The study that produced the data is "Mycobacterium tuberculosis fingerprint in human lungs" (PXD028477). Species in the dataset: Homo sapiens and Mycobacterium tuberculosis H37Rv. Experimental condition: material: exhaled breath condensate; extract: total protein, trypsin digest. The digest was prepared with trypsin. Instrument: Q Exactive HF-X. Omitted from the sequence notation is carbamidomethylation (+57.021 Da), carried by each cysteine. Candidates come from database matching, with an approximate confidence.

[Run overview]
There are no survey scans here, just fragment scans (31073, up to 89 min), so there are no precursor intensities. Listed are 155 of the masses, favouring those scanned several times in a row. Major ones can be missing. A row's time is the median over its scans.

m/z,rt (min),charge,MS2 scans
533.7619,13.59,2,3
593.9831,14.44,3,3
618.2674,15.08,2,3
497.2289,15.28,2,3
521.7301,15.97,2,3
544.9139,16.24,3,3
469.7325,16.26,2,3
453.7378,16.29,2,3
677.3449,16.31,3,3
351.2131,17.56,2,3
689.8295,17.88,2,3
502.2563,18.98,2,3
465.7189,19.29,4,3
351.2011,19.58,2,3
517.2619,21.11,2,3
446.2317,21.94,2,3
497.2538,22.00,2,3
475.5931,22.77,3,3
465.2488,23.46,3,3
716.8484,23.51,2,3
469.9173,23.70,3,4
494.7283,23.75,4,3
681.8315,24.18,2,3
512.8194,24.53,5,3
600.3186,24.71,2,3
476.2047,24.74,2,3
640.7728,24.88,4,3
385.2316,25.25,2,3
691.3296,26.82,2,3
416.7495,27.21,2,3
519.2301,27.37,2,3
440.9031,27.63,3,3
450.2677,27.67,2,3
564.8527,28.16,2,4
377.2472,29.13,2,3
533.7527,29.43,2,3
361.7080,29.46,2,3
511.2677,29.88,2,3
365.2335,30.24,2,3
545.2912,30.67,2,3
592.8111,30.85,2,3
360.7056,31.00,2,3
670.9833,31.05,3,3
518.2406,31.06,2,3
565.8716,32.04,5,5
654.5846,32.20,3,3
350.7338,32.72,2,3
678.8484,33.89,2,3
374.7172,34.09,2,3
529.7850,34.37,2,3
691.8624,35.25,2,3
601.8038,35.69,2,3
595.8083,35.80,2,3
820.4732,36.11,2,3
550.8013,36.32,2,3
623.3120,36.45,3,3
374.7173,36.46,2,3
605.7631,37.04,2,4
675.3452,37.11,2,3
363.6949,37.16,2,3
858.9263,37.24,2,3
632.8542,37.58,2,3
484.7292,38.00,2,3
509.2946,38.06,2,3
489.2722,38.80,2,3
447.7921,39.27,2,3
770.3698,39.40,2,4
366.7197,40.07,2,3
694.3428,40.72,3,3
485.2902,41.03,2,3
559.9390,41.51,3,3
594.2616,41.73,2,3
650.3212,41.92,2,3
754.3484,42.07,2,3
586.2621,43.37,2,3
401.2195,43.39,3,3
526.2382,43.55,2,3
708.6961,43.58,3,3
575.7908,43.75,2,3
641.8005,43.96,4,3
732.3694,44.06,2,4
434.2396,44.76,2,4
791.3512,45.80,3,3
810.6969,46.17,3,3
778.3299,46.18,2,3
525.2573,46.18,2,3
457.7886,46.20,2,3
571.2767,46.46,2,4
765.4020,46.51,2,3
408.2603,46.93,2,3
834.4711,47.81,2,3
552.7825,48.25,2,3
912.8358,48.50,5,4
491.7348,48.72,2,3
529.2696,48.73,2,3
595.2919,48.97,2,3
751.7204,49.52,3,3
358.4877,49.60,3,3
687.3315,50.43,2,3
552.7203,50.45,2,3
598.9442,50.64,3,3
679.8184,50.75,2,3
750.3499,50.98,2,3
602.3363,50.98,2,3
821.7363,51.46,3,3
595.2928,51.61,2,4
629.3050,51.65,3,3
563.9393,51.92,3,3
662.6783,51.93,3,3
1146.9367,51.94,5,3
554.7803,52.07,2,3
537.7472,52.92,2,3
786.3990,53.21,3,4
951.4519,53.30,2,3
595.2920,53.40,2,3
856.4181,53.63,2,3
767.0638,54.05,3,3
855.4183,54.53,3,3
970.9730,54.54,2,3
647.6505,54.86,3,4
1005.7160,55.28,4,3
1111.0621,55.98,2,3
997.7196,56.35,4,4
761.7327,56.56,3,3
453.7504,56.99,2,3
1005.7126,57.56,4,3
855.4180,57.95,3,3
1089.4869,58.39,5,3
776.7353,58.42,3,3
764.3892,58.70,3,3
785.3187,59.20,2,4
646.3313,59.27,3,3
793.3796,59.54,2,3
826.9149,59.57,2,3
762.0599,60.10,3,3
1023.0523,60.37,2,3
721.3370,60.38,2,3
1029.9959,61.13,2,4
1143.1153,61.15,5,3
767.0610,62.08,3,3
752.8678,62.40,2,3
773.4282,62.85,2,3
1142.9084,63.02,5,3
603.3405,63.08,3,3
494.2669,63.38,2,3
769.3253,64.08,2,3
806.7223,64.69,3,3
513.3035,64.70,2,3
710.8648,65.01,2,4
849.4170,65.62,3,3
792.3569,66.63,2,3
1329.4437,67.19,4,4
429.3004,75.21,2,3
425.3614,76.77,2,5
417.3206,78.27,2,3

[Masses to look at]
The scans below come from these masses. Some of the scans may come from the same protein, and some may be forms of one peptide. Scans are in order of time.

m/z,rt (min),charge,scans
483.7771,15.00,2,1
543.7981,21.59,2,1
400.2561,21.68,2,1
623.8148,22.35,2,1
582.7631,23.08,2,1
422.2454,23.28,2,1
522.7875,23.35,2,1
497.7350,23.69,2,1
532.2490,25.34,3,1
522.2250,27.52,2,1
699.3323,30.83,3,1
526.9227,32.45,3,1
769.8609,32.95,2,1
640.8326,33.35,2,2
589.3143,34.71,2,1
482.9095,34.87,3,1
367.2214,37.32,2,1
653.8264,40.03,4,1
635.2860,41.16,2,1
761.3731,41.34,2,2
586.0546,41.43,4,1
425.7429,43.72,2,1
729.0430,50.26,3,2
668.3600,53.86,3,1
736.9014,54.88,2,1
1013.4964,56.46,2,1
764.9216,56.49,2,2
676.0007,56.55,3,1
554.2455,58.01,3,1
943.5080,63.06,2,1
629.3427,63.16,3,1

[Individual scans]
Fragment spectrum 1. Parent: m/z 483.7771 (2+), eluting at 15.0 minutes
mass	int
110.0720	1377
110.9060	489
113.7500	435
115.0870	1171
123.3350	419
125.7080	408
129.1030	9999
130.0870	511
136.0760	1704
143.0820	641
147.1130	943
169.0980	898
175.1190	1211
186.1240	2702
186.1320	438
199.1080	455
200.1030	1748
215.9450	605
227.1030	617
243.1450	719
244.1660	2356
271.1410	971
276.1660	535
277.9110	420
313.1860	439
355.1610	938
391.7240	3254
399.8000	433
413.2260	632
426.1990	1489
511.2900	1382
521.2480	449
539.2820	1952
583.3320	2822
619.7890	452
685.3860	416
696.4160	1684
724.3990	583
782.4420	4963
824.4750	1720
Potential peptides:
1. AAGAIAVHTR [99%]
Protein: Uncharacterized oxidoreductase Rv2073c (Rv2073c, P9WGR3, Mycobacterium tuberculosis) (or a close relative)
Marked peaks:
110.0720	imm. H
115.0870	a2
143.0820	b2
175.1190	y1
200.1030	b3
243.1450	a4
271.1410	b4
276.1660	y2
313.1860	int AGAI
413.2260	y3
583.3320	y5
696.4160	y6
824.4750	y8

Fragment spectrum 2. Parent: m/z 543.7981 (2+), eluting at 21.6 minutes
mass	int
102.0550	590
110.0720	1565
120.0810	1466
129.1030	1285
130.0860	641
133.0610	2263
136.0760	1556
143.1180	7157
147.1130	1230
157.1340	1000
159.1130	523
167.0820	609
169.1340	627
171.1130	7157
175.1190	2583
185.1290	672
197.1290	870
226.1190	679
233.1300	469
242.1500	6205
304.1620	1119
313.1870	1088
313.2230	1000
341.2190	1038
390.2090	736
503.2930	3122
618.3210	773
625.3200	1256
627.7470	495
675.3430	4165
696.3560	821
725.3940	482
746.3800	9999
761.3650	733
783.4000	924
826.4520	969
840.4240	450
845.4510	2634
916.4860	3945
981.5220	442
Potential peptides:
1. AVAVAGDISQR [99%]
Protein: Hydroxyacyl-CoA dehydrogenase ChsB1 (chsB1, O53547, Mycobacterium tuberculosis)
Marked peaks:
143.1180	a2
171.1130	b2
175.1190	y1
242.1500	b3
313.2230	a4
341.2190	b4
390.2090	y3
503.2930	y4
618.3210	y5
675.3430	y6
746.3800	y7
845.4510	y8
916.4860	y9

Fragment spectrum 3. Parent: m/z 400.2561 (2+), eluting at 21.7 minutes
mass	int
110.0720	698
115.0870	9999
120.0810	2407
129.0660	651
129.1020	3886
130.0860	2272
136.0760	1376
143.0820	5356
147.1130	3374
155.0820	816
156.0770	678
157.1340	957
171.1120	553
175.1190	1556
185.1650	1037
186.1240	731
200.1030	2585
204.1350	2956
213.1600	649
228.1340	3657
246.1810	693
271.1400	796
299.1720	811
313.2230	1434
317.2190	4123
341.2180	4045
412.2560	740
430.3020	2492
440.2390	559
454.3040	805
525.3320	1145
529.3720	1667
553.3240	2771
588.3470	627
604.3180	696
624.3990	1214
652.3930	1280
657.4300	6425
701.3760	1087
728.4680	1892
Potential peptides:
1. AAGAVIIGK [99%]
Protein: Putative amidase AmiB2 (amiB2, P9WQ97, Mycobacterium tuberculosis) (or a close relative)
Marked peaks:
115.0870	a2
129.0660	int AG
129.1020	y1-H2O
130.0860	y1-NH3
143.0820	b2
147.1130	y1
171.1120	int AV
185.1650	int VI-CO
186.1240	y2-H2O
200.1030	b3
204.1350	y2
213.1600	int VI
228.1340	int GAV
271.1400	b4
299.1720	int AGAV
317.2190	y3
341.2180	int GAVI
430.3020	y4
529.3720	y5
657.4300	y7
728.4680	y8

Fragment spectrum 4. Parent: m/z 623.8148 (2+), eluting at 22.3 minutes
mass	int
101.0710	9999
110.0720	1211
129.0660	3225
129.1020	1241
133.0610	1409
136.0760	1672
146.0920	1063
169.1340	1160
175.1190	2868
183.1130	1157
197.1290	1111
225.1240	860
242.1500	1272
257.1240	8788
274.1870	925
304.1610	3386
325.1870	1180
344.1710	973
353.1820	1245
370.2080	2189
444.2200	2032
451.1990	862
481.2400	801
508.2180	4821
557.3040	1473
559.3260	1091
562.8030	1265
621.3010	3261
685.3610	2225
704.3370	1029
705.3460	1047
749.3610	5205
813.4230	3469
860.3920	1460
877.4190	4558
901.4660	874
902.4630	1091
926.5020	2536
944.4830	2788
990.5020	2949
Potential peptides:
1. GAQLQQLGM[Oxidation]ER [99%]
Protein: Uridylate kinase (pyrH, P9WHK5, Mycobacterium tuberculosis)
Marked peaks:
101.0710	a2
129.0660	b2
175.1190	y1
242.1500	int QL
257.1240	b3
304.1610	y2
353.1820	b4-NH3
370.2080	b4
444.2200	y4-CH4SO
451.1990	y3
481.2400	b5-NH3
508.2180	y4
557.3040	y5-CH4SO
621.3010	y5
685.3610	y6-CH4SO
749.3610	y6
813.4230	y7-CH4SO
860.3920	y7-NH3
877.4190	y7
926.5020	y8-CH4SO
990.5020	y8

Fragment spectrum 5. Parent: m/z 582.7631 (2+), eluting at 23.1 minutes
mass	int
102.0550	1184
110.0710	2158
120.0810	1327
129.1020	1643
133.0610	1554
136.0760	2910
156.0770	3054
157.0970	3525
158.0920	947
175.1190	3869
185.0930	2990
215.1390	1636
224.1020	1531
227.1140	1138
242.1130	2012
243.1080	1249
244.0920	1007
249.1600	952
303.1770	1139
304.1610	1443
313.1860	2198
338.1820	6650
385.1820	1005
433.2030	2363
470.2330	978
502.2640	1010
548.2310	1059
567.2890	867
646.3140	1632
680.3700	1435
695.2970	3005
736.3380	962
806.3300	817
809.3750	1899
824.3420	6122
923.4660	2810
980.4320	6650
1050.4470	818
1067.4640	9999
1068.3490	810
Potential peptides:
1. PSGVEFDEER [99%]
Protein: Probable soluble pyridine nucleotide transhydrogenase (sthA, P9WHH5, Mycobacterium tuberculosis)
Marked peaks:
102.0550	imm. E
120.0810	imm. F
157.0970	a2
158.0920	y1-NH3
175.1190	y1
185.0930	b2
224.1020	b3-H2O
242.1130	b3
304.1610	y2
433.2030	y3
548.2310	y4
695.2970	y5
806.3300	y6-H2O
824.3420	y6
980.4320	y8
1050.4470	y9-NH3
1067.4640	y9

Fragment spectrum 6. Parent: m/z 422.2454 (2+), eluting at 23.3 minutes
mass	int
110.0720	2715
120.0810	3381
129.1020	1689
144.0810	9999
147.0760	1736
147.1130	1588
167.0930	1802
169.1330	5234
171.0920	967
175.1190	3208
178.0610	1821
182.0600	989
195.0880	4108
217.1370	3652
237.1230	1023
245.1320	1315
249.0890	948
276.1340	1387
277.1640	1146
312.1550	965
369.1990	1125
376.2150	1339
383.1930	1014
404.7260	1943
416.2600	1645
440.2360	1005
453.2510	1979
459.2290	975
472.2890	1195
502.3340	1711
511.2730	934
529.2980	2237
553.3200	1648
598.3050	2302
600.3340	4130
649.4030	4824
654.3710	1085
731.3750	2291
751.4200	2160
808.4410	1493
Potential peptides:
1. GHFLLTR [90%]
Protein: Hydroxyacyl-CoA dehydrogenase ChsB1 (chsB1, O53547, Mycobacterium tuberculosis)
Marked peaks:
110.0720	imm. H
120.0810	imm. F
167.0930	a2
175.1190	y1
195.0880	b2
502.3340	y4
649.4030	y5
Probably co-isolated: TM[Oxidation]IPPLSAAGHR (3+), giving b2 249.0890, y3 369.1990, y4 440.2360, b4 459.2290, y5 511.2730, y6 598.3050, y8 808.4410

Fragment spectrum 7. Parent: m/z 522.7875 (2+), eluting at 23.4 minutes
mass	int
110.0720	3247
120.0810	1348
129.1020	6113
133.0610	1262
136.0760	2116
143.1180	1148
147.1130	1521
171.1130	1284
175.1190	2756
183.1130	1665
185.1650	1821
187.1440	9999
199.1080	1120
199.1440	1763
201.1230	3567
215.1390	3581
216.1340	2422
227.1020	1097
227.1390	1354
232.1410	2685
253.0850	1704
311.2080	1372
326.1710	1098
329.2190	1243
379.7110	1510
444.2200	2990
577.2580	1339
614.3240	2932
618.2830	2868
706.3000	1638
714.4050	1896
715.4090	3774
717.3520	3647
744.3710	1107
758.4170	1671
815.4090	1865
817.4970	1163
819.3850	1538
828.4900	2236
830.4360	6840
Potential peptides:
1. TILVEDQAR [98%]
Protein: Probable soluble pyridine nucleotide transhydrogenase (sthA, P9WHH5, Mycobacterium tuberculosis)
Marked peaks:
175.1190	y1
187.1440	a2
215.1390	b2
618.2830	y5
717.3520	y6
830.4360	y7

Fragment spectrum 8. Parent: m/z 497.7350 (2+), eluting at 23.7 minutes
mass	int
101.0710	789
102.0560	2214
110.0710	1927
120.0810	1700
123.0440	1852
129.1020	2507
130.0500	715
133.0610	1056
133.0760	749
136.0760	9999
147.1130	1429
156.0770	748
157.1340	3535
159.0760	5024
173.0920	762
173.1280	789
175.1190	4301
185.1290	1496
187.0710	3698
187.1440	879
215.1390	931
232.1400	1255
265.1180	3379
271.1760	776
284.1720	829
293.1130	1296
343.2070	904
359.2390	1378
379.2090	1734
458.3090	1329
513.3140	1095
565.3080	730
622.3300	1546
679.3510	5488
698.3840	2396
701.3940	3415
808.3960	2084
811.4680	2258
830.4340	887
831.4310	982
Potential peptides:
1. DAEGGSVFGR [99%]
Protein: Hydroxyacyl-CoA dehydrogenase ChsB1 (chsB1, O53547, Mycobacterium tuberculosis)
Marked peaks:
102.0560	imm. E
120.0810	imm. F
159.0760	a2
175.1190	y1
187.0710	b2
232.1400	y2
379.2090	y3
565.3080	y5
622.3300	y6
679.3510	y7
808.3960	y8

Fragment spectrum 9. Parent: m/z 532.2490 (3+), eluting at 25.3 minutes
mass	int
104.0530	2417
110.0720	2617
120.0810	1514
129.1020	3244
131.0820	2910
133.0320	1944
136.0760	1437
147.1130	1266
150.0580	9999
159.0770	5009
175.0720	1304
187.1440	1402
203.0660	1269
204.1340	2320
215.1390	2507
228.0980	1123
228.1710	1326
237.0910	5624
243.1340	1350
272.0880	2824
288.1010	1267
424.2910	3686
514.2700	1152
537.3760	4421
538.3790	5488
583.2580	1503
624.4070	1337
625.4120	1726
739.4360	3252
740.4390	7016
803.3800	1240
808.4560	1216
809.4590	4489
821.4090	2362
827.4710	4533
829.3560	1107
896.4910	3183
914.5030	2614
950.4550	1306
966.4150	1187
Potential peptides:
1. TGSAIAQHWM[Oxidation]YEGK [85%]
Protein: ATP synthase subunit alpha (atpA, P9WPU7, Mycobacterium tuberculosis)
Marked peaks:
104.0530	imm. M
110.0720	imm. H
129.1020	y1-H2O
131.0820	a2
136.0760	imm. Y
147.1130	y1
159.0770	b2
204.1340	y2
228.0980	b3-H2O
583.2580	y9²⁺
829.3560	y6
966.4150	y7

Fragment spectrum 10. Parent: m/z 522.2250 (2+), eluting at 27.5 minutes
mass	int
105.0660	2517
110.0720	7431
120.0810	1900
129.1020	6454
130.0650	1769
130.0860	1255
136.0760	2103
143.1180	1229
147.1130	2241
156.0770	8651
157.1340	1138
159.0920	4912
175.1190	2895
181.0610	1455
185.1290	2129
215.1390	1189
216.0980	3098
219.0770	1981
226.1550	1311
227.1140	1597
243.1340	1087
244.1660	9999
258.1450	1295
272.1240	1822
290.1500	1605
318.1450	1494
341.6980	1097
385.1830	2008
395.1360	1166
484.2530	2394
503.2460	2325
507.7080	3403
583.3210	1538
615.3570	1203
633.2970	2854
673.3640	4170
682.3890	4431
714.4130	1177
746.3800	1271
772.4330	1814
Potential peptides:
1. [Gln->pyro-Glu]-QNWESGDPK [90%]
Protein: ATP synthase subunit alpha (atpA, P9WPU7, Mycobacterium tuberculosis)
Marked peaks:
129.1020	y1-H2O
130.0860	y1-NH3
147.1130	y1
159.0920	imm. W
226.1550	y2-H2O
244.1660	y2
395.1360	b3-NH3
503.2460	y5

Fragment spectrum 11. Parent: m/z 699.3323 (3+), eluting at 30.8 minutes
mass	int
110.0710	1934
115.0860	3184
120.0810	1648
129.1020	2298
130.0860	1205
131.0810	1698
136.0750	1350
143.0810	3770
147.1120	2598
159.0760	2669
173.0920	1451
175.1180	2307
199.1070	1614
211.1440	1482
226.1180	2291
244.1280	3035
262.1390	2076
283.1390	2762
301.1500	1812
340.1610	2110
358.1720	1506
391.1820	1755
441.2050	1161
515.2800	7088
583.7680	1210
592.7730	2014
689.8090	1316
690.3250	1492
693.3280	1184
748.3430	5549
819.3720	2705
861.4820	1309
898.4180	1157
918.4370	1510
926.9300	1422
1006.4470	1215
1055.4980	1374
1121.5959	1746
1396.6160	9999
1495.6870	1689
Potential peptides:
1. AATGGGSVVPDEHVEALDEDK [99%]
Protein: ATP synthase subunit alpha (atpA, P9WPU7, Mycobacterium tuberculosis)
Marked peaks:
110.0710	imm. H
115.0860	a2
129.1020	y1-H2O
130.0860	y1-NH3
131.0810	int TG-CO
143.0810	b2
147.1120	y1
159.0760	int TG
173.0920	int AT
226.1180	b3-H2O
244.1280	b3
262.1390	y2
283.1390	b4-H2O
301.1500	b4
340.1610	b5-H2O
358.1720	b5
391.1820	y3
583.7680	y10-H2O²⁺
592.7730	y10²⁺
689.8090	y12-H2O²⁺
690.3250	y6
693.3280	precursor-H2O³⁺
748.3430	y13²⁺
819.3720	y7
898.4180	y17²⁺
918.4370	y8
926.9300	y18²⁺
1055.4980	y9
1396.6160	y12
1495.6870	y13

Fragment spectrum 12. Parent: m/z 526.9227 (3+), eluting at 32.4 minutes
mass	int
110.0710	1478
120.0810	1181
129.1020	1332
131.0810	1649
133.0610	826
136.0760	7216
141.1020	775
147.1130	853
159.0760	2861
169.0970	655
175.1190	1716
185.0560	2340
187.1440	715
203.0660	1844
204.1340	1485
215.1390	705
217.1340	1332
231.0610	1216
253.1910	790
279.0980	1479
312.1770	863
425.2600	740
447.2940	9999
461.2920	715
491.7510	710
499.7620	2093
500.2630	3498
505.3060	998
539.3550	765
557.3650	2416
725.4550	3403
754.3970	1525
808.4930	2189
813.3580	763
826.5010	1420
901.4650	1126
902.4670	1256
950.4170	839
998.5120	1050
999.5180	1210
Against scan 9, the neutral mass is about 15.98 Da lighter. The peaks in common include scan 9's b2, y1 and y2. Shifted by that mass: that scan's y6 to 813.3580, y7 to 950.4170.
Potential peptides:
1. TGSAIAQHWMYEGK [70%]
Protein: ATP synthase subunit alpha (atpA, P9WPU7, Mycobacterium tuberculosis), if the peptide is right
Marked peaks:
110.0710	imm. H
129.1020	y1-H2O
131.0810	a2
136.0760	imm. Y
147.1130	y1
159.0760	b2
204.1340	y2
813.3580	y6
950.4170	y7

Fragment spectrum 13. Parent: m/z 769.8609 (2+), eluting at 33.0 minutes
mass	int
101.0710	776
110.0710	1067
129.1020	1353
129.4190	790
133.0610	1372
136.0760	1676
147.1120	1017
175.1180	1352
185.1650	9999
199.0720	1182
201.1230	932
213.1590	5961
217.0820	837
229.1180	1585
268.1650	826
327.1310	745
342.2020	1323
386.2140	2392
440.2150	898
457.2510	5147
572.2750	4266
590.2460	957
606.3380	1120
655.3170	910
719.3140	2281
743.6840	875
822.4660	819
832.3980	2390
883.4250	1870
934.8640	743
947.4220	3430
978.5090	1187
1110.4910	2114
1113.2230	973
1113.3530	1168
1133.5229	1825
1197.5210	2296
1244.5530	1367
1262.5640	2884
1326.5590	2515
Potential peptides:
1. IVESYDLM[Oxidation]N[Deamidated]AGGPR [99%]
Protein: 3-oxoacyl-[acyl-carrier-protein] synthase 1 (kasA, P9WQD9, Mycobacterium tuberculosis)
Marked peaks:
136.0760	imm. Y
175.1180	y1
185.1650	a2
199.0720	int ES-H2O
201.1230	int VE-CO
213.1590	b2
217.0820	int ES
229.1180	int VE
342.2020	b3
386.2140	y4
457.2510	y5
572.2750	y6
655.3170	y7-CH4SO
719.3140	y7
832.3980	y8
883.4250	y9-CH4SO
947.4220	y9
1110.4910	y10
1133.5229	y11-CH4SO
1197.5210	y11
1262.5640	y12-CH4SO
1326.5590	y12

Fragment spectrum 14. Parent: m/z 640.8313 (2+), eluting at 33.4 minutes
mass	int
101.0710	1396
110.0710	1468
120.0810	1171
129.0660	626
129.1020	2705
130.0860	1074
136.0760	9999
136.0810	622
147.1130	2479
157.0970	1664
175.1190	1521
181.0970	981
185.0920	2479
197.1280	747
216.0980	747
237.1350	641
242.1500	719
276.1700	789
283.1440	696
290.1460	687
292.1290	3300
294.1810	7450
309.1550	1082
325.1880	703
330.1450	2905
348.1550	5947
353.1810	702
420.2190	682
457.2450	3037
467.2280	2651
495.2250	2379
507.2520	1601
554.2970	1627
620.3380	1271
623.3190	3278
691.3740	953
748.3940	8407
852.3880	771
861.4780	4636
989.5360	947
Potential peptides:
1. GAYQLGALSSSAR [99%]
Protein: Aminoglycoside 2'-N-acetyltransferase (aac, P9WQG9, Mycobacterium tuberculosis)
Marked peaks:
101.0710	a2
129.0660	b2
136.0760	imm. Y
175.1190	y1
242.1500	int QL
292.1290	b3
420.2190	y4
507.2520	y5
620.3380	y6
691.3740	y7
748.3940	y8
861.4780	y9
989.5360	y10

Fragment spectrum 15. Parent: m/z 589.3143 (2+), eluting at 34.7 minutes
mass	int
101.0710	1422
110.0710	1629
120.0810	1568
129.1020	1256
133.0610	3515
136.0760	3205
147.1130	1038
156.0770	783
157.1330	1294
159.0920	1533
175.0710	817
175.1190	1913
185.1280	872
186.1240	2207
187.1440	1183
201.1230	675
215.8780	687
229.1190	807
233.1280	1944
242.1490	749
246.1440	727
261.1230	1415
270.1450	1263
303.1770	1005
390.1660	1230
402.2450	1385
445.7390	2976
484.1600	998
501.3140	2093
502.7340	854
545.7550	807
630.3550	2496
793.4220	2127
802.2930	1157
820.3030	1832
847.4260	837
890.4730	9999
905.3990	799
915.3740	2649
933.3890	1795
Potential peptides:
1. SSIPYEVGVAR [99%]
Protein: Probable soluble pyridine nucleotide transhydrogenase (sthA, P9WHH5, Mycobacterium tuberculosis)
Marked peaks:
136.0760	imm. Y
175.0710	b2
175.1190	y1
201.1230	int SI
229.1190	int EV
233.1280	int PY-CO
261.1230	int PY
270.1450	b3-H2O
390.1660	int PYE
402.2450	y4
445.7390	y8²⁺
501.3140	y5
630.3550	y6
793.4220	y7
890.4730	y8

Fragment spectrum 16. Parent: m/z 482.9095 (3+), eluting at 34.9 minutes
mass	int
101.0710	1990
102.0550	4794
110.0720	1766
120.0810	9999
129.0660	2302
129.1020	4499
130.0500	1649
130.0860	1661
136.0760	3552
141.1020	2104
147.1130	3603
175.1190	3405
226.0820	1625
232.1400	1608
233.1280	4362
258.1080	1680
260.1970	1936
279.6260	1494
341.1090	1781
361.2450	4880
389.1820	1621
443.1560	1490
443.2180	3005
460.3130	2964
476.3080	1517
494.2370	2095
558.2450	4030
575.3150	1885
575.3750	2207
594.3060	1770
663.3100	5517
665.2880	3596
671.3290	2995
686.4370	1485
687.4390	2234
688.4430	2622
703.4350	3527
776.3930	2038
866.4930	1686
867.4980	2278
Potential peptides:
1. RFETELLDHMR [99%]
Protein: ATP synthase subunit alpha (atpA, P9WPU7, Mycobacterium tuberculosis)
Marked peaks:
102.0550	imm. E
110.0720	imm. H
120.0810	imm. F
175.1190	y1
279.6260	y4²⁺
443.2180	y3
558.2450	y4
663.3100	b5
671.3290	y5
776.3930	b6

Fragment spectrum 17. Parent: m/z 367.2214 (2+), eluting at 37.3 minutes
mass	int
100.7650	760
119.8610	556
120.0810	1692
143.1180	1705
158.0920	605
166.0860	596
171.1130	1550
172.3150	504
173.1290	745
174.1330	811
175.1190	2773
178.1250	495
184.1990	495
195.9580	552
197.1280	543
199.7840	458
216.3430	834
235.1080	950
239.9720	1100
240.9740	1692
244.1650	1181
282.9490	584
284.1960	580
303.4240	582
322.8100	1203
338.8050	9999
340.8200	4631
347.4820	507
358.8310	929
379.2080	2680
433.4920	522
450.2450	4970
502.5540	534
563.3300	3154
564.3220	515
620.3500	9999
Potential peptides:
1. LGLAGFR [99%]
Protein: Class I SAM-dependent methyltransferase (Rv2990c, I6YEW1, Mycobacterium tuberculosis)
Marked peaks:
120.0810	imm. F
143.1180	a2
158.0920	y1-NH3
171.1130	b2
175.1190	y1
284.1960	b3
379.2080	y3
450.2450	y4
563.3300	y5
620.3500	y6

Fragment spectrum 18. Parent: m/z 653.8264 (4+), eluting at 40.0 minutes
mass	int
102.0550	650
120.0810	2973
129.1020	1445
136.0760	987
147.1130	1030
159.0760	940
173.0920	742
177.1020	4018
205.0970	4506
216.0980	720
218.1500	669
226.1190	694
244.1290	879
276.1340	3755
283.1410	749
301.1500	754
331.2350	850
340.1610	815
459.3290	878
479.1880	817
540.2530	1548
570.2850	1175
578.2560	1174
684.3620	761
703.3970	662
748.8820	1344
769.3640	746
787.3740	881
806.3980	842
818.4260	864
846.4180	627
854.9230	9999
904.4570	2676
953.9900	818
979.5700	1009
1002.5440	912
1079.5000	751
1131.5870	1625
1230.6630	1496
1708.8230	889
Potential peptides:
1. GFAATGGGSVVPDEHVEALDEDKLAK [99%]
Protein: ATP synthase subunit alpha (atpA, P9WPU7, Mycobacterium tuberculosis)
Marked peaks:
102.0550	imm. E
120.0810	imm. F
129.1020	y1-H2O
147.1130	y1
159.0760	int TG
173.0920	int AT
177.1020	a2
205.0970	b2
216.0980	int TGG
218.1500	y2
244.1290	int DK
276.1340	b3
301.1500	int AATG
331.2350	y3
459.3290	y4
479.1880	int PDEH
570.2850	y15³⁺
578.2560	int PDEHV
684.3620	y12²⁺
703.3970	y6
748.8820	y13²⁺
787.3740	b10-H2O
806.3980	y14²⁺
818.4260	y7
846.4180	y15-NH3²⁺
854.9230	y15²⁺
904.4570	b11
953.9900	y17²⁺
1002.5440	y9
1131.5870	y10
1230.6630	y11
1708.8230	y15

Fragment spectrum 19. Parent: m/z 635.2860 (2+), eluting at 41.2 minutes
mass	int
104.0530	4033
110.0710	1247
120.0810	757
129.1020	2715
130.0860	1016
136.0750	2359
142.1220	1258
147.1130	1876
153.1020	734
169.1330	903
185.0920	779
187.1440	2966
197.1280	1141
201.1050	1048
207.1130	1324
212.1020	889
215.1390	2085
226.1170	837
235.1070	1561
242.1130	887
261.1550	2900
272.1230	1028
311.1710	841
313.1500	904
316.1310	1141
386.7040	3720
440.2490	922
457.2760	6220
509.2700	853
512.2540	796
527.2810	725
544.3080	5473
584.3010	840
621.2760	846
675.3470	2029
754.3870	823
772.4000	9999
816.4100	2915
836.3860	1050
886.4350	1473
Potential peptides:
1. YAVNNSFGFGGH [55%]
Protein: 3-oxoacyl-[acyl-carrier-protein] synthase 1 (kasA, P9WQD9, Mycobacterium tuberculosis), if the peptide is right
Marked peaks:
110.0710	imm. H
120.0810	imm. F
136.0750	imm. Y
207.1130	a2
235.1070	b2
621.2760	y6

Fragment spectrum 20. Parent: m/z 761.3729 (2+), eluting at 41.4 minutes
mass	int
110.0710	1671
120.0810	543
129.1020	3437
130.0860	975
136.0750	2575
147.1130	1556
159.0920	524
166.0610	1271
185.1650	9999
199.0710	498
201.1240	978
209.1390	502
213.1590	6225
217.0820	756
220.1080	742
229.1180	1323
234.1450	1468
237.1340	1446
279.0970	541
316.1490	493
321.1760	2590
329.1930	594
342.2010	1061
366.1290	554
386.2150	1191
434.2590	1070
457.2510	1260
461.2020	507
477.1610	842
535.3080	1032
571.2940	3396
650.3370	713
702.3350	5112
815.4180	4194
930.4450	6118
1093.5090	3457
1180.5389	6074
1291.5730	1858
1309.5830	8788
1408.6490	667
Compared with scan 13, this peptide measures about 16.98 Da lighter. Shared peaks include that scan's b2, b3, y4 and y5. Shifted by that mass: that scan's y7 to 702.3350, y8 to 815.4180, y9 to 930.4450, y10 to 1093.5090, y11 to 1180.5389.
Potential peptides:
1. IVESYDLMNAGGPR [99%]
Protein: 3-oxoacyl-[acyl-carrier-protein] synthase 1 (kasA, P9WQD9, Mycobacterium tuberculosis)
Marked peaks:
136.0750	imm. Y
185.1650	a2
199.0710	int ES-H2O
201.1240	int VE-CO
213.1590	b2
217.0820	int ES
229.1180	int VE
279.0970	int YD
316.1490	int VES
329.1930	y3
342.2010	b3
366.1290	int SYD
386.2150	y4
457.2510	y5
571.2940	y6
702.3350	y7
815.4180	y8
930.4450	y9
1093.5090	y10
1180.5389	y11
1291.5730	y12-H2O
1309.5830	y12
1408.6490	y13

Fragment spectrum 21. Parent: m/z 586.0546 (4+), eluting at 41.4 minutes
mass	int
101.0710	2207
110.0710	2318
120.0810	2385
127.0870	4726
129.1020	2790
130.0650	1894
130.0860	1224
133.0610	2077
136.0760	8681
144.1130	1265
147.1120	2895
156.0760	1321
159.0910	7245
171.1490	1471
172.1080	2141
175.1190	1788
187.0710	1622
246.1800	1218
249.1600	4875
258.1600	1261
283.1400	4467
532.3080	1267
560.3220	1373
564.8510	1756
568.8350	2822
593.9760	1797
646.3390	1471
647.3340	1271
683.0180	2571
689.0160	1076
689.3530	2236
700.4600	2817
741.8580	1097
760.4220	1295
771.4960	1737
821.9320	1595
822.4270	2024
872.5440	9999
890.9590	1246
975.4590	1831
Potential peptides:
1. YIEGVHGERPWGTVLDAGTGVK [90%]
Protein: Class I SAM-dependent methyltransferase (Rv2990c, I6YEW1, Mycobacterium tuberculosis)
Marked peaks:
110.0710	imm. H
129.1020	y1-H2O
130.0860	y1-NH3
136.0760	imm. Y
147.1120	y1
159.0910	imm. W
246.1800	y2
249.1600	a2
532.3080	y6
593.9760	y17³⁺
647.3340	y7
689.0160	y20³⁺
689.3530	y20³⁺ 13C
741.8580	b13²⁺
760.4220	y8
821.9320	y16²⁺
822.4270	y16²⁺ 13C

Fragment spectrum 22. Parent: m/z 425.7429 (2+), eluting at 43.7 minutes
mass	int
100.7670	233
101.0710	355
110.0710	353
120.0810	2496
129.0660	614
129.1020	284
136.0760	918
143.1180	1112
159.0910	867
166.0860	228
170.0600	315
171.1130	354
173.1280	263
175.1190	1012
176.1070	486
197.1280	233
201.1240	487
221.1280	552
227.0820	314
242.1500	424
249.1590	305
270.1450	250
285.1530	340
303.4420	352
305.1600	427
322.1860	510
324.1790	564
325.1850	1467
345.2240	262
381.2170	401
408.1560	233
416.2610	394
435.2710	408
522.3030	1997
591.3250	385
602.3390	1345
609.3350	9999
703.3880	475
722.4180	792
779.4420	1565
Potential peptides:
1. AGISSLFR [99%]
Protein: Class I SAM-dependent methyltransferase (Rv2990c, I6YEW1, Mycobacterium tuberculosis)
Marked peaks:
101.0710	a2
120.0810	imm. F
129.0660	b2
143.1180	int GI-CO
171.1130	int GI
173.1280	int IS-CO
175.1190	y1
201.1240	int IS
242.1500	b3
305.1600	y2-NH3
322.1860	y2
381.2170	y7-H2O²⁺
435.2710	y3
522.3030	y4
591.3250	y5-H2O
609.3350	y5
722.4180	y6
779.4420	y7

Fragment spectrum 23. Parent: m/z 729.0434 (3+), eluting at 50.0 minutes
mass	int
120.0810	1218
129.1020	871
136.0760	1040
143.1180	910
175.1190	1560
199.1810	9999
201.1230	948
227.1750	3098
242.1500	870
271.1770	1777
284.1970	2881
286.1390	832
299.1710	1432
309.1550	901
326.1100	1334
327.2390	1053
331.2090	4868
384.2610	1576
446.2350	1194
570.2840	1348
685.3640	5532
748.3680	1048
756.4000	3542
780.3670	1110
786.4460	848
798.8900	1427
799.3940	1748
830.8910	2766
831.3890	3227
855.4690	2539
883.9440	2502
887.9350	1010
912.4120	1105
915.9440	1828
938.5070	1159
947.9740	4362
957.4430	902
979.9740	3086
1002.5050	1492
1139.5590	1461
Potential peptides:
1. LLGAGITSDAFHM[Oxidation]VAPAADGVR [99%]
Protein: 3-oxoacyl-[acyl-carrier-protein] synthase 1 (kasA, P9WQD9, Mycobacterium tuberculosis)
Marked peaks:
120.0810	imm. F
175.1190	y1
199.1810	a2
227.1750	b2
242.1500	int LGA
284.1970	b3
299.1710	int LGAG
331.2090	y3
446.2350	y4
570.2840	y11²⁺
685.3640	y7
748.3680	y15-CH4SO²⁺
756.4000	y8
780.3670	y15²⁺
798.8900	y16-CH4SO²⁺
799.3940	y16-CH4SO²⁺ 13C
830.8910	y16²⁺
831.3890	y16²⁺ 13C
855.4690	y9
883.9440	y18-CH4SO²⁺
915.9440	y18²⁺
938.5070	y10-CH4SO
947.9740	y20-CH4SO²⁺
979.9740	y20²⁺
1002.5050	y10
1139.5590	y11

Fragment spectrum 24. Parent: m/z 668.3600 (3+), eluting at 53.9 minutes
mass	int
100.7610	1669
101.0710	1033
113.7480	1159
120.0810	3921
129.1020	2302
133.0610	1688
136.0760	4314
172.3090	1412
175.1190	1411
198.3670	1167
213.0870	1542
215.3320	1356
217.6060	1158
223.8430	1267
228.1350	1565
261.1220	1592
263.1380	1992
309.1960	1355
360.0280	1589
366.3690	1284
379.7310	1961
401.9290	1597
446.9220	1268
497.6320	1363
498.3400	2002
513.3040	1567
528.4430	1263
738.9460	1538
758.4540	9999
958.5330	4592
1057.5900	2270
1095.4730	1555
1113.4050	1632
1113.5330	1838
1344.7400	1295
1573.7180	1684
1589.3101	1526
Potential peptides:
1. VQTAITM[Oxidation]GQVAEPYLPLR [90%]
Protein: Uridylate kinase (pyrH, P9WHK5, Mycobacterium tuberculosis)
Marked peaks:
101.0710	imm. Q
136.0760	imm. Y
175.1190	y1
228.1350	b2
261.1220	int PY
379.7310	y6²⁺
498.3400	y4
513.3040	b5
758.4540	y6
958.5330	y8
1057.5900	y9

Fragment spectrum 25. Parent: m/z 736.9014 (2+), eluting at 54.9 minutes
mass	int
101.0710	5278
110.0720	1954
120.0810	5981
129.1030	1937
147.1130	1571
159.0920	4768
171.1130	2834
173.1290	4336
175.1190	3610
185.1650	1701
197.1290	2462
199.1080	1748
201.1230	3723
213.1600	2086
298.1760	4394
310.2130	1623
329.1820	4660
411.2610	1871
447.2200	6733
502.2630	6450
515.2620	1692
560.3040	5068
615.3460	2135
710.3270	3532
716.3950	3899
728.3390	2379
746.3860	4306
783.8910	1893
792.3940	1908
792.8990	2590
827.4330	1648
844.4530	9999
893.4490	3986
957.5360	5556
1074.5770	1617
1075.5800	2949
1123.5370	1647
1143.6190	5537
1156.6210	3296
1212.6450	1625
Potential peptides:
1. SLQWIQTLPTER isolated at M+1 [99%]
Protein: Class I SAM-dependent methyltransferase (Rv2990c, I6YEW1, Mycobacterium tuberculosis)
Marked peaks:
101.0710	imm. Q
159.0920	imm. W
171.1130	int PT-CO
173.1290	a2
175.1190	y1
199.1080	int PT
201.1230	b2
329.1820	b3
502.2630	y4
515.2620	b4
615.3460	y5
716.3950	y6
827.4330	y7-NH3
844.4530	y7
957.5360	y8
1143.6190	y9

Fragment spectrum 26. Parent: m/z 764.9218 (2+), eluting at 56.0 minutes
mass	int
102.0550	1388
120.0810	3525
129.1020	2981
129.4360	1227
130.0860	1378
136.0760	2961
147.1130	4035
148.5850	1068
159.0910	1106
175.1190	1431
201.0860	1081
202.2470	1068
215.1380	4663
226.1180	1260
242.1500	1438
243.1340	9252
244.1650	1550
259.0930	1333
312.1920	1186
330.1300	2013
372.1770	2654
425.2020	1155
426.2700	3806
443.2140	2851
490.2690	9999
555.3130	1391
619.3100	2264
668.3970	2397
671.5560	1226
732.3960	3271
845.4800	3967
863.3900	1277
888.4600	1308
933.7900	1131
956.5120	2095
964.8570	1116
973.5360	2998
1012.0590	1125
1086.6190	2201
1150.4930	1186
Potential peptides:
1. LEEALQILEPM[Oxidation]VK [99%]
Protein: Oxidoreductase (rutA_3, A0A655I1I2, Mycobacterium tuberculosis)
Marked peaks:
102.0550	imm. E
129.1020	y1-H2O
130.0860	y1-NH3
147.1130	y1
201.0860	int EA
215.1380	a2
242.1500	int LQ
243.1340	b2
259.0930	int EE
330.1300	int EEA
372.1770	b3
425.2020	b4-H2O
426.2700	y4-CH4SO
443.2140	b4
490.2690	y4
555.3130	y5-CH4SO
619.3100	y5
668.3970	y6-CH4SO
732.3960	y6
845.4800	y7
956.5120	y8-NH3
973.5360	y8
1086.6190	y9

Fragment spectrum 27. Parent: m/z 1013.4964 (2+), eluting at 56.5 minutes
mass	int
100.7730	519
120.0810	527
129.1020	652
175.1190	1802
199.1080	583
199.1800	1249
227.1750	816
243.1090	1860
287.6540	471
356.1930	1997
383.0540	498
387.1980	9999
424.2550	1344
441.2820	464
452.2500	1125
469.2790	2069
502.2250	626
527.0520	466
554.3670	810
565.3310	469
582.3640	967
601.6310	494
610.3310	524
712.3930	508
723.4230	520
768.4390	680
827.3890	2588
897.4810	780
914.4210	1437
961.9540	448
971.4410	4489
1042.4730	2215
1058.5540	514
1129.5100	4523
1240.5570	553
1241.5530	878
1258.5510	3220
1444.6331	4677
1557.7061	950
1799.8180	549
Potential peptides:
1. LLGGQLWESAGSPEVDPDR [99%]
Protein: 3-oxoacyl-[acyl-carrier-protein] synthase 1 (kasA, P9WQD9, Mycobacterium tuberculosis)
Marked peaks:
175.1190	y1
199.1800	a2
227.1750	b2
243.1090	int GGQ
356.1930	int LGGQ
387.1980	y3
441.2820	a5
452.2500	b5-NH3
469.2790	b5
502.2250	y4
554.3670	a6
565.3310	b6-NH3
582.3640	b6
768.4390	b7
827.3890	y7
897.4810	b8
914.4210	y8
971.4410	y9
1042.4730	y10
1129.5100	y11
1258.5510	y12
1444.6331	y13
1557.7061	y14
1799.8180	y17

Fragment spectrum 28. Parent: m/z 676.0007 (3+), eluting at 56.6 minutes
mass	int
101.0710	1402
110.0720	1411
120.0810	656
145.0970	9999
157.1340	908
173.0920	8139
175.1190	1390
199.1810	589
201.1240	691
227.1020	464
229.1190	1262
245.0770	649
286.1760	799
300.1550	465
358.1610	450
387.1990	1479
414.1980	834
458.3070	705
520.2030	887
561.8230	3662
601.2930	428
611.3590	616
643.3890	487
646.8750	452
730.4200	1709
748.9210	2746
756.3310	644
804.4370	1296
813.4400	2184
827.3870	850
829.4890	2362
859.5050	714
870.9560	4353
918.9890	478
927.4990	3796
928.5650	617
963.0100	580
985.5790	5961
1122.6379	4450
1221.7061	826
Same neutral mass as scan 27, in a different charge state and at about the same time. Recurring here: scan 27's y1, y3 and y7.
Potential peptides:
1. LLGGQLWESAGSPEVDPDR [60%]
Protein: 3-oxoacyl-[acyl-carrier-protein] synthase 1 (kasA, P9WQD9, Mycobacterium tuberculosis), if the peptide is right
Marked peaks:
101.0710	imm. Q
175.1190	y1
199.1810	a2
387.1990	y3
414.1980	y7²⁺
601.2930	y5
827.3870	y7
Probably co-isolated: TALDEFGAVHGVVSNAGILR (3+), giving b2 173.0920, b3 286.1760, y4 458.3070, y6 643.3890, y7 730.4200, y8 829.4890, y10 985.5790, y11 1122.6379, y12 1221.7061

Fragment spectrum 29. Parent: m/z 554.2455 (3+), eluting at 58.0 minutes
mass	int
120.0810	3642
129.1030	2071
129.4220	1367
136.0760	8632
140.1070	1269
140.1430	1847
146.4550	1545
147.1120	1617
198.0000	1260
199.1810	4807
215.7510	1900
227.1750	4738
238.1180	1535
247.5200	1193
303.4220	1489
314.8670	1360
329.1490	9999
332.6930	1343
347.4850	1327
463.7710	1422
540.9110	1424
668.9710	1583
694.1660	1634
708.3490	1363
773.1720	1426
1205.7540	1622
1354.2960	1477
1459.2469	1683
Potential peptides: no confident match

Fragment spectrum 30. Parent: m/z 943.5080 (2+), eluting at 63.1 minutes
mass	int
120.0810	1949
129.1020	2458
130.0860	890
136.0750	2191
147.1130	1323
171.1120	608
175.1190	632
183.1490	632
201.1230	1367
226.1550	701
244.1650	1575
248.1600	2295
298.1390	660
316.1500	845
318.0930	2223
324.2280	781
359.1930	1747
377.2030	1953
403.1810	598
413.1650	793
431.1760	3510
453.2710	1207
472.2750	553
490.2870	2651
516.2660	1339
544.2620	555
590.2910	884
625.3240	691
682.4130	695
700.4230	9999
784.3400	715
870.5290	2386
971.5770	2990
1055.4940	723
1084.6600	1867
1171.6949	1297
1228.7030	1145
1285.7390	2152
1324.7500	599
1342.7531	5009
Potential peptides:
1. LSDDLGGGSLTGLPIIETK [99%]
Protein: ATP synthase subunit alpha (atpA, P9WPU7, Mycobacterium tuberculosis)
Marked peaks:
129.1020	y1-H2O
130.0860	y1-NH3
147.1130	y1
171.1120	int LG
201.1230	b2
248.1600	y2
298.1390	b3-H2O
316.1500	b3
318.0930	int SDD
324.2280	int LPI
359.1930	y3-H2O
377.2030	y3
403.1810	a4
413.1650	b4-H2O
431.1760	b4
453.2710	int PIIE
472.2750	y4-H2O
490.2870	y4
516.2660	a5
544.2620	b5
682.4130	y6-H2O
700.4230	y6
784.3400	b9-H2O
870.5290	y8
971.5770	y9
1055.4940	b12-H2O
1084.6600	y10
1171.6949	y11
1228.7030	y12
1285.7390	y13
1324.7500	y14-H2O
1342.7531	y14

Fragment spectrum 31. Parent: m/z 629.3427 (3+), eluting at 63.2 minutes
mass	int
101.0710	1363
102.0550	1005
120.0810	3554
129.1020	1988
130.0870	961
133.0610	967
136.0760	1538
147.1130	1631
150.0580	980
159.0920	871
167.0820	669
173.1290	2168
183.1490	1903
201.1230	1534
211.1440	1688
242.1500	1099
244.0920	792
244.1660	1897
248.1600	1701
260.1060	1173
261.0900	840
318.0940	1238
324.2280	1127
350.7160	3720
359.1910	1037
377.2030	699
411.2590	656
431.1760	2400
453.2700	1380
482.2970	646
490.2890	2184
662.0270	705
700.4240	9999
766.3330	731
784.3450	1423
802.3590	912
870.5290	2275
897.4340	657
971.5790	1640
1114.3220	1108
The same neutral mass as scan 30, at another charge and at about the same time. Recurring here: scan 30's b4, y1, y2, y3, y4, y6, y8 and y9.
Potential peptides:
1. LSDDLGGGSLTGLPIIETK [99%]
Protein: ATP synthase subunit alpha (atpA, P9WPU7, Mycobacterium tuberculosis)
Marked peaks:
102.0550	imm. E
129.1020	y1-H2O
130.0870	y1-NH3
147.1130	y1
173.1290	a2
183.1490	int LP-CO
201.1230	b2
211.1440	int LP
248.1600	y2
318.0940	int SDD
324.2280	int LPI
350.7160	y6²⁺
359.1910	y3-H2O
377.2030	y3
431.1760	b4
453.2700	int PIIE
490.2890	y4
700.4240	y6
784.3450	b9-H2O
802.3590	b9
870.5290	y8
897.4340	b10-H2O
971.5790	y9

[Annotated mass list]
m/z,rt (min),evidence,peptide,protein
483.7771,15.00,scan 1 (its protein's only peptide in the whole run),AAGAIAVHTR,Rv2073c (or a close relative) (rests on one peptide)
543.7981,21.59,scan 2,AVAVAGDISQR,chsB1
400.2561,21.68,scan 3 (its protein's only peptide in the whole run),AAGAVIIGK,amiB2 (or a close relative) (rests on one peptide)
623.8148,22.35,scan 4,GAQLQQLGM[Oxidation]ER,pyrH
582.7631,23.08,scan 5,PSGVEFDEER,sthA
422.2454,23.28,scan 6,GHFLLTR,chsB1
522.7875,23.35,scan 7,TILVEDQAR,sthA
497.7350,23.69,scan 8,DAEGGSVFGR,chsB1
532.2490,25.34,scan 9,TGSAIAQHWM[Oxidation]YEGK,atpA
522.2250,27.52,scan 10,[Gln->pyro-Glu]-QNWESGDPK,atpA
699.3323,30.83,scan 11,AATGGGSVVPDEHVEALDEDK,atpA
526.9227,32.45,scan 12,TGSAIAQHWMYEGK (uncertain),"atpA, if the peptide is right"
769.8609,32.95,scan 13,IVESYDLM[Oxidation]N[Deamidated]AGGPR,kasA
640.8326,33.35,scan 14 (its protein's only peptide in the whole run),GAYQLGALSSSAR,aac (rests on one peptide)
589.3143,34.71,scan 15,SSIPYEVGVAR,sthA
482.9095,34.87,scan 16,RFETELLDHMR,atpA
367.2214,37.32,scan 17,LGLAGFR,Class I SAM-dependent methyltransferase (I6YEW1)
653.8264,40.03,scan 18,GFAATGGGSVVPDEHVEALDEDKLAK,atpA
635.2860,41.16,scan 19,YAVNNSFGFGGH (uncertain),"kasA, if the peptide is right"
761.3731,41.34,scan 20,IVESYDLMNAGGPR,kasA
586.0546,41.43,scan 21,YIEGVHGERPWGTVLDAGTGVK,Class I SAM-dependent methyltransferase (I6YEW1)
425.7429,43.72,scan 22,AGISSLFR,Class I SAM-dependent methyltransferase (I6YEW1)
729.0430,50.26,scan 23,LLGAGITSDAFHM[Oxidation]VAPAADGVR,kasA
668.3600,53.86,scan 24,VQTAITM[Oxidation]GQVAEPYLPLR,pyrH
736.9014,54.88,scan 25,SLQWIQTLPTER isolated at M+1,Class I SAM-dependent methyltransferase (I6YEW1)
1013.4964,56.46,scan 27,LLGGQLWESAGSPEVDPDR,kasA
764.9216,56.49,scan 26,LEEALQILEPM[Oxidation]VK,Oxidoreductase (A0A655I1I2)
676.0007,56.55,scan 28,LLGGQLWESAGSPEVDPDR (uncertain),"kasA, if the peptide is right"
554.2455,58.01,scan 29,unlabelled,-
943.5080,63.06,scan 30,LSDDLGGGSLTGLPIIETK,atpA
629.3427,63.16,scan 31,LSDDLGGGSLTGLPIIETK,atpA

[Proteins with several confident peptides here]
- Scans 2, 6 and 8: 3 peptides of Hydroxyacyl-CoA dehydrogenase ChsB1 (chsB1, O53547, Mycobacterium tuberculosis). These scans cover residues 76-86, 135-141 and 153-162 of its 317 residues.
- Scans 4 and 24: 2 peptides of Uridylate kinase (pyrH, P9WHK5, Mycobacterium tuberculosis). These scans cover residues 83-93 and 124-141 of its 261 residues.
- Scans 5, 7 and 15: 3 peptides of Probable soluble pyridine nucleotide transhydrogenase (sthA, P9WHH5, Mycobacterium tuberculosis). These scans cover residues 122-130, 152-161 and 367-377 of its 468 residues.
- Scans 9, 10, 11, 16, 18, 30 and 31: 6 peptides of ATP synthase subunit alpha (atpA, P9WPU7, Mycobacterium tuberculosis). These scans cover residues 191-199, 252-265, 315-333, 466-476 and 510-535 of its 549 residues. Scan 12 may belong here too.
- Scans 13, 20, 23 and 27: 3 peptides of 3-oxoacyl-[acyl-carrier-protein] synthase 1 (kasA, P9WQD9, Mycobacterium tuberculosis). These scans cover residues 89-107, 122-135 and 265-286 of its 416 residues. Scans 19 and 28 may belong here too.
- Scans 17, 21, 22 and 25: 4 peptides of Class I SAM-dependent methyltransferase (Rv2990c, I6YEW1, Mycobacterium tuberculosis). These scans cover residues 33-74 and 207-213 of its 286 residues.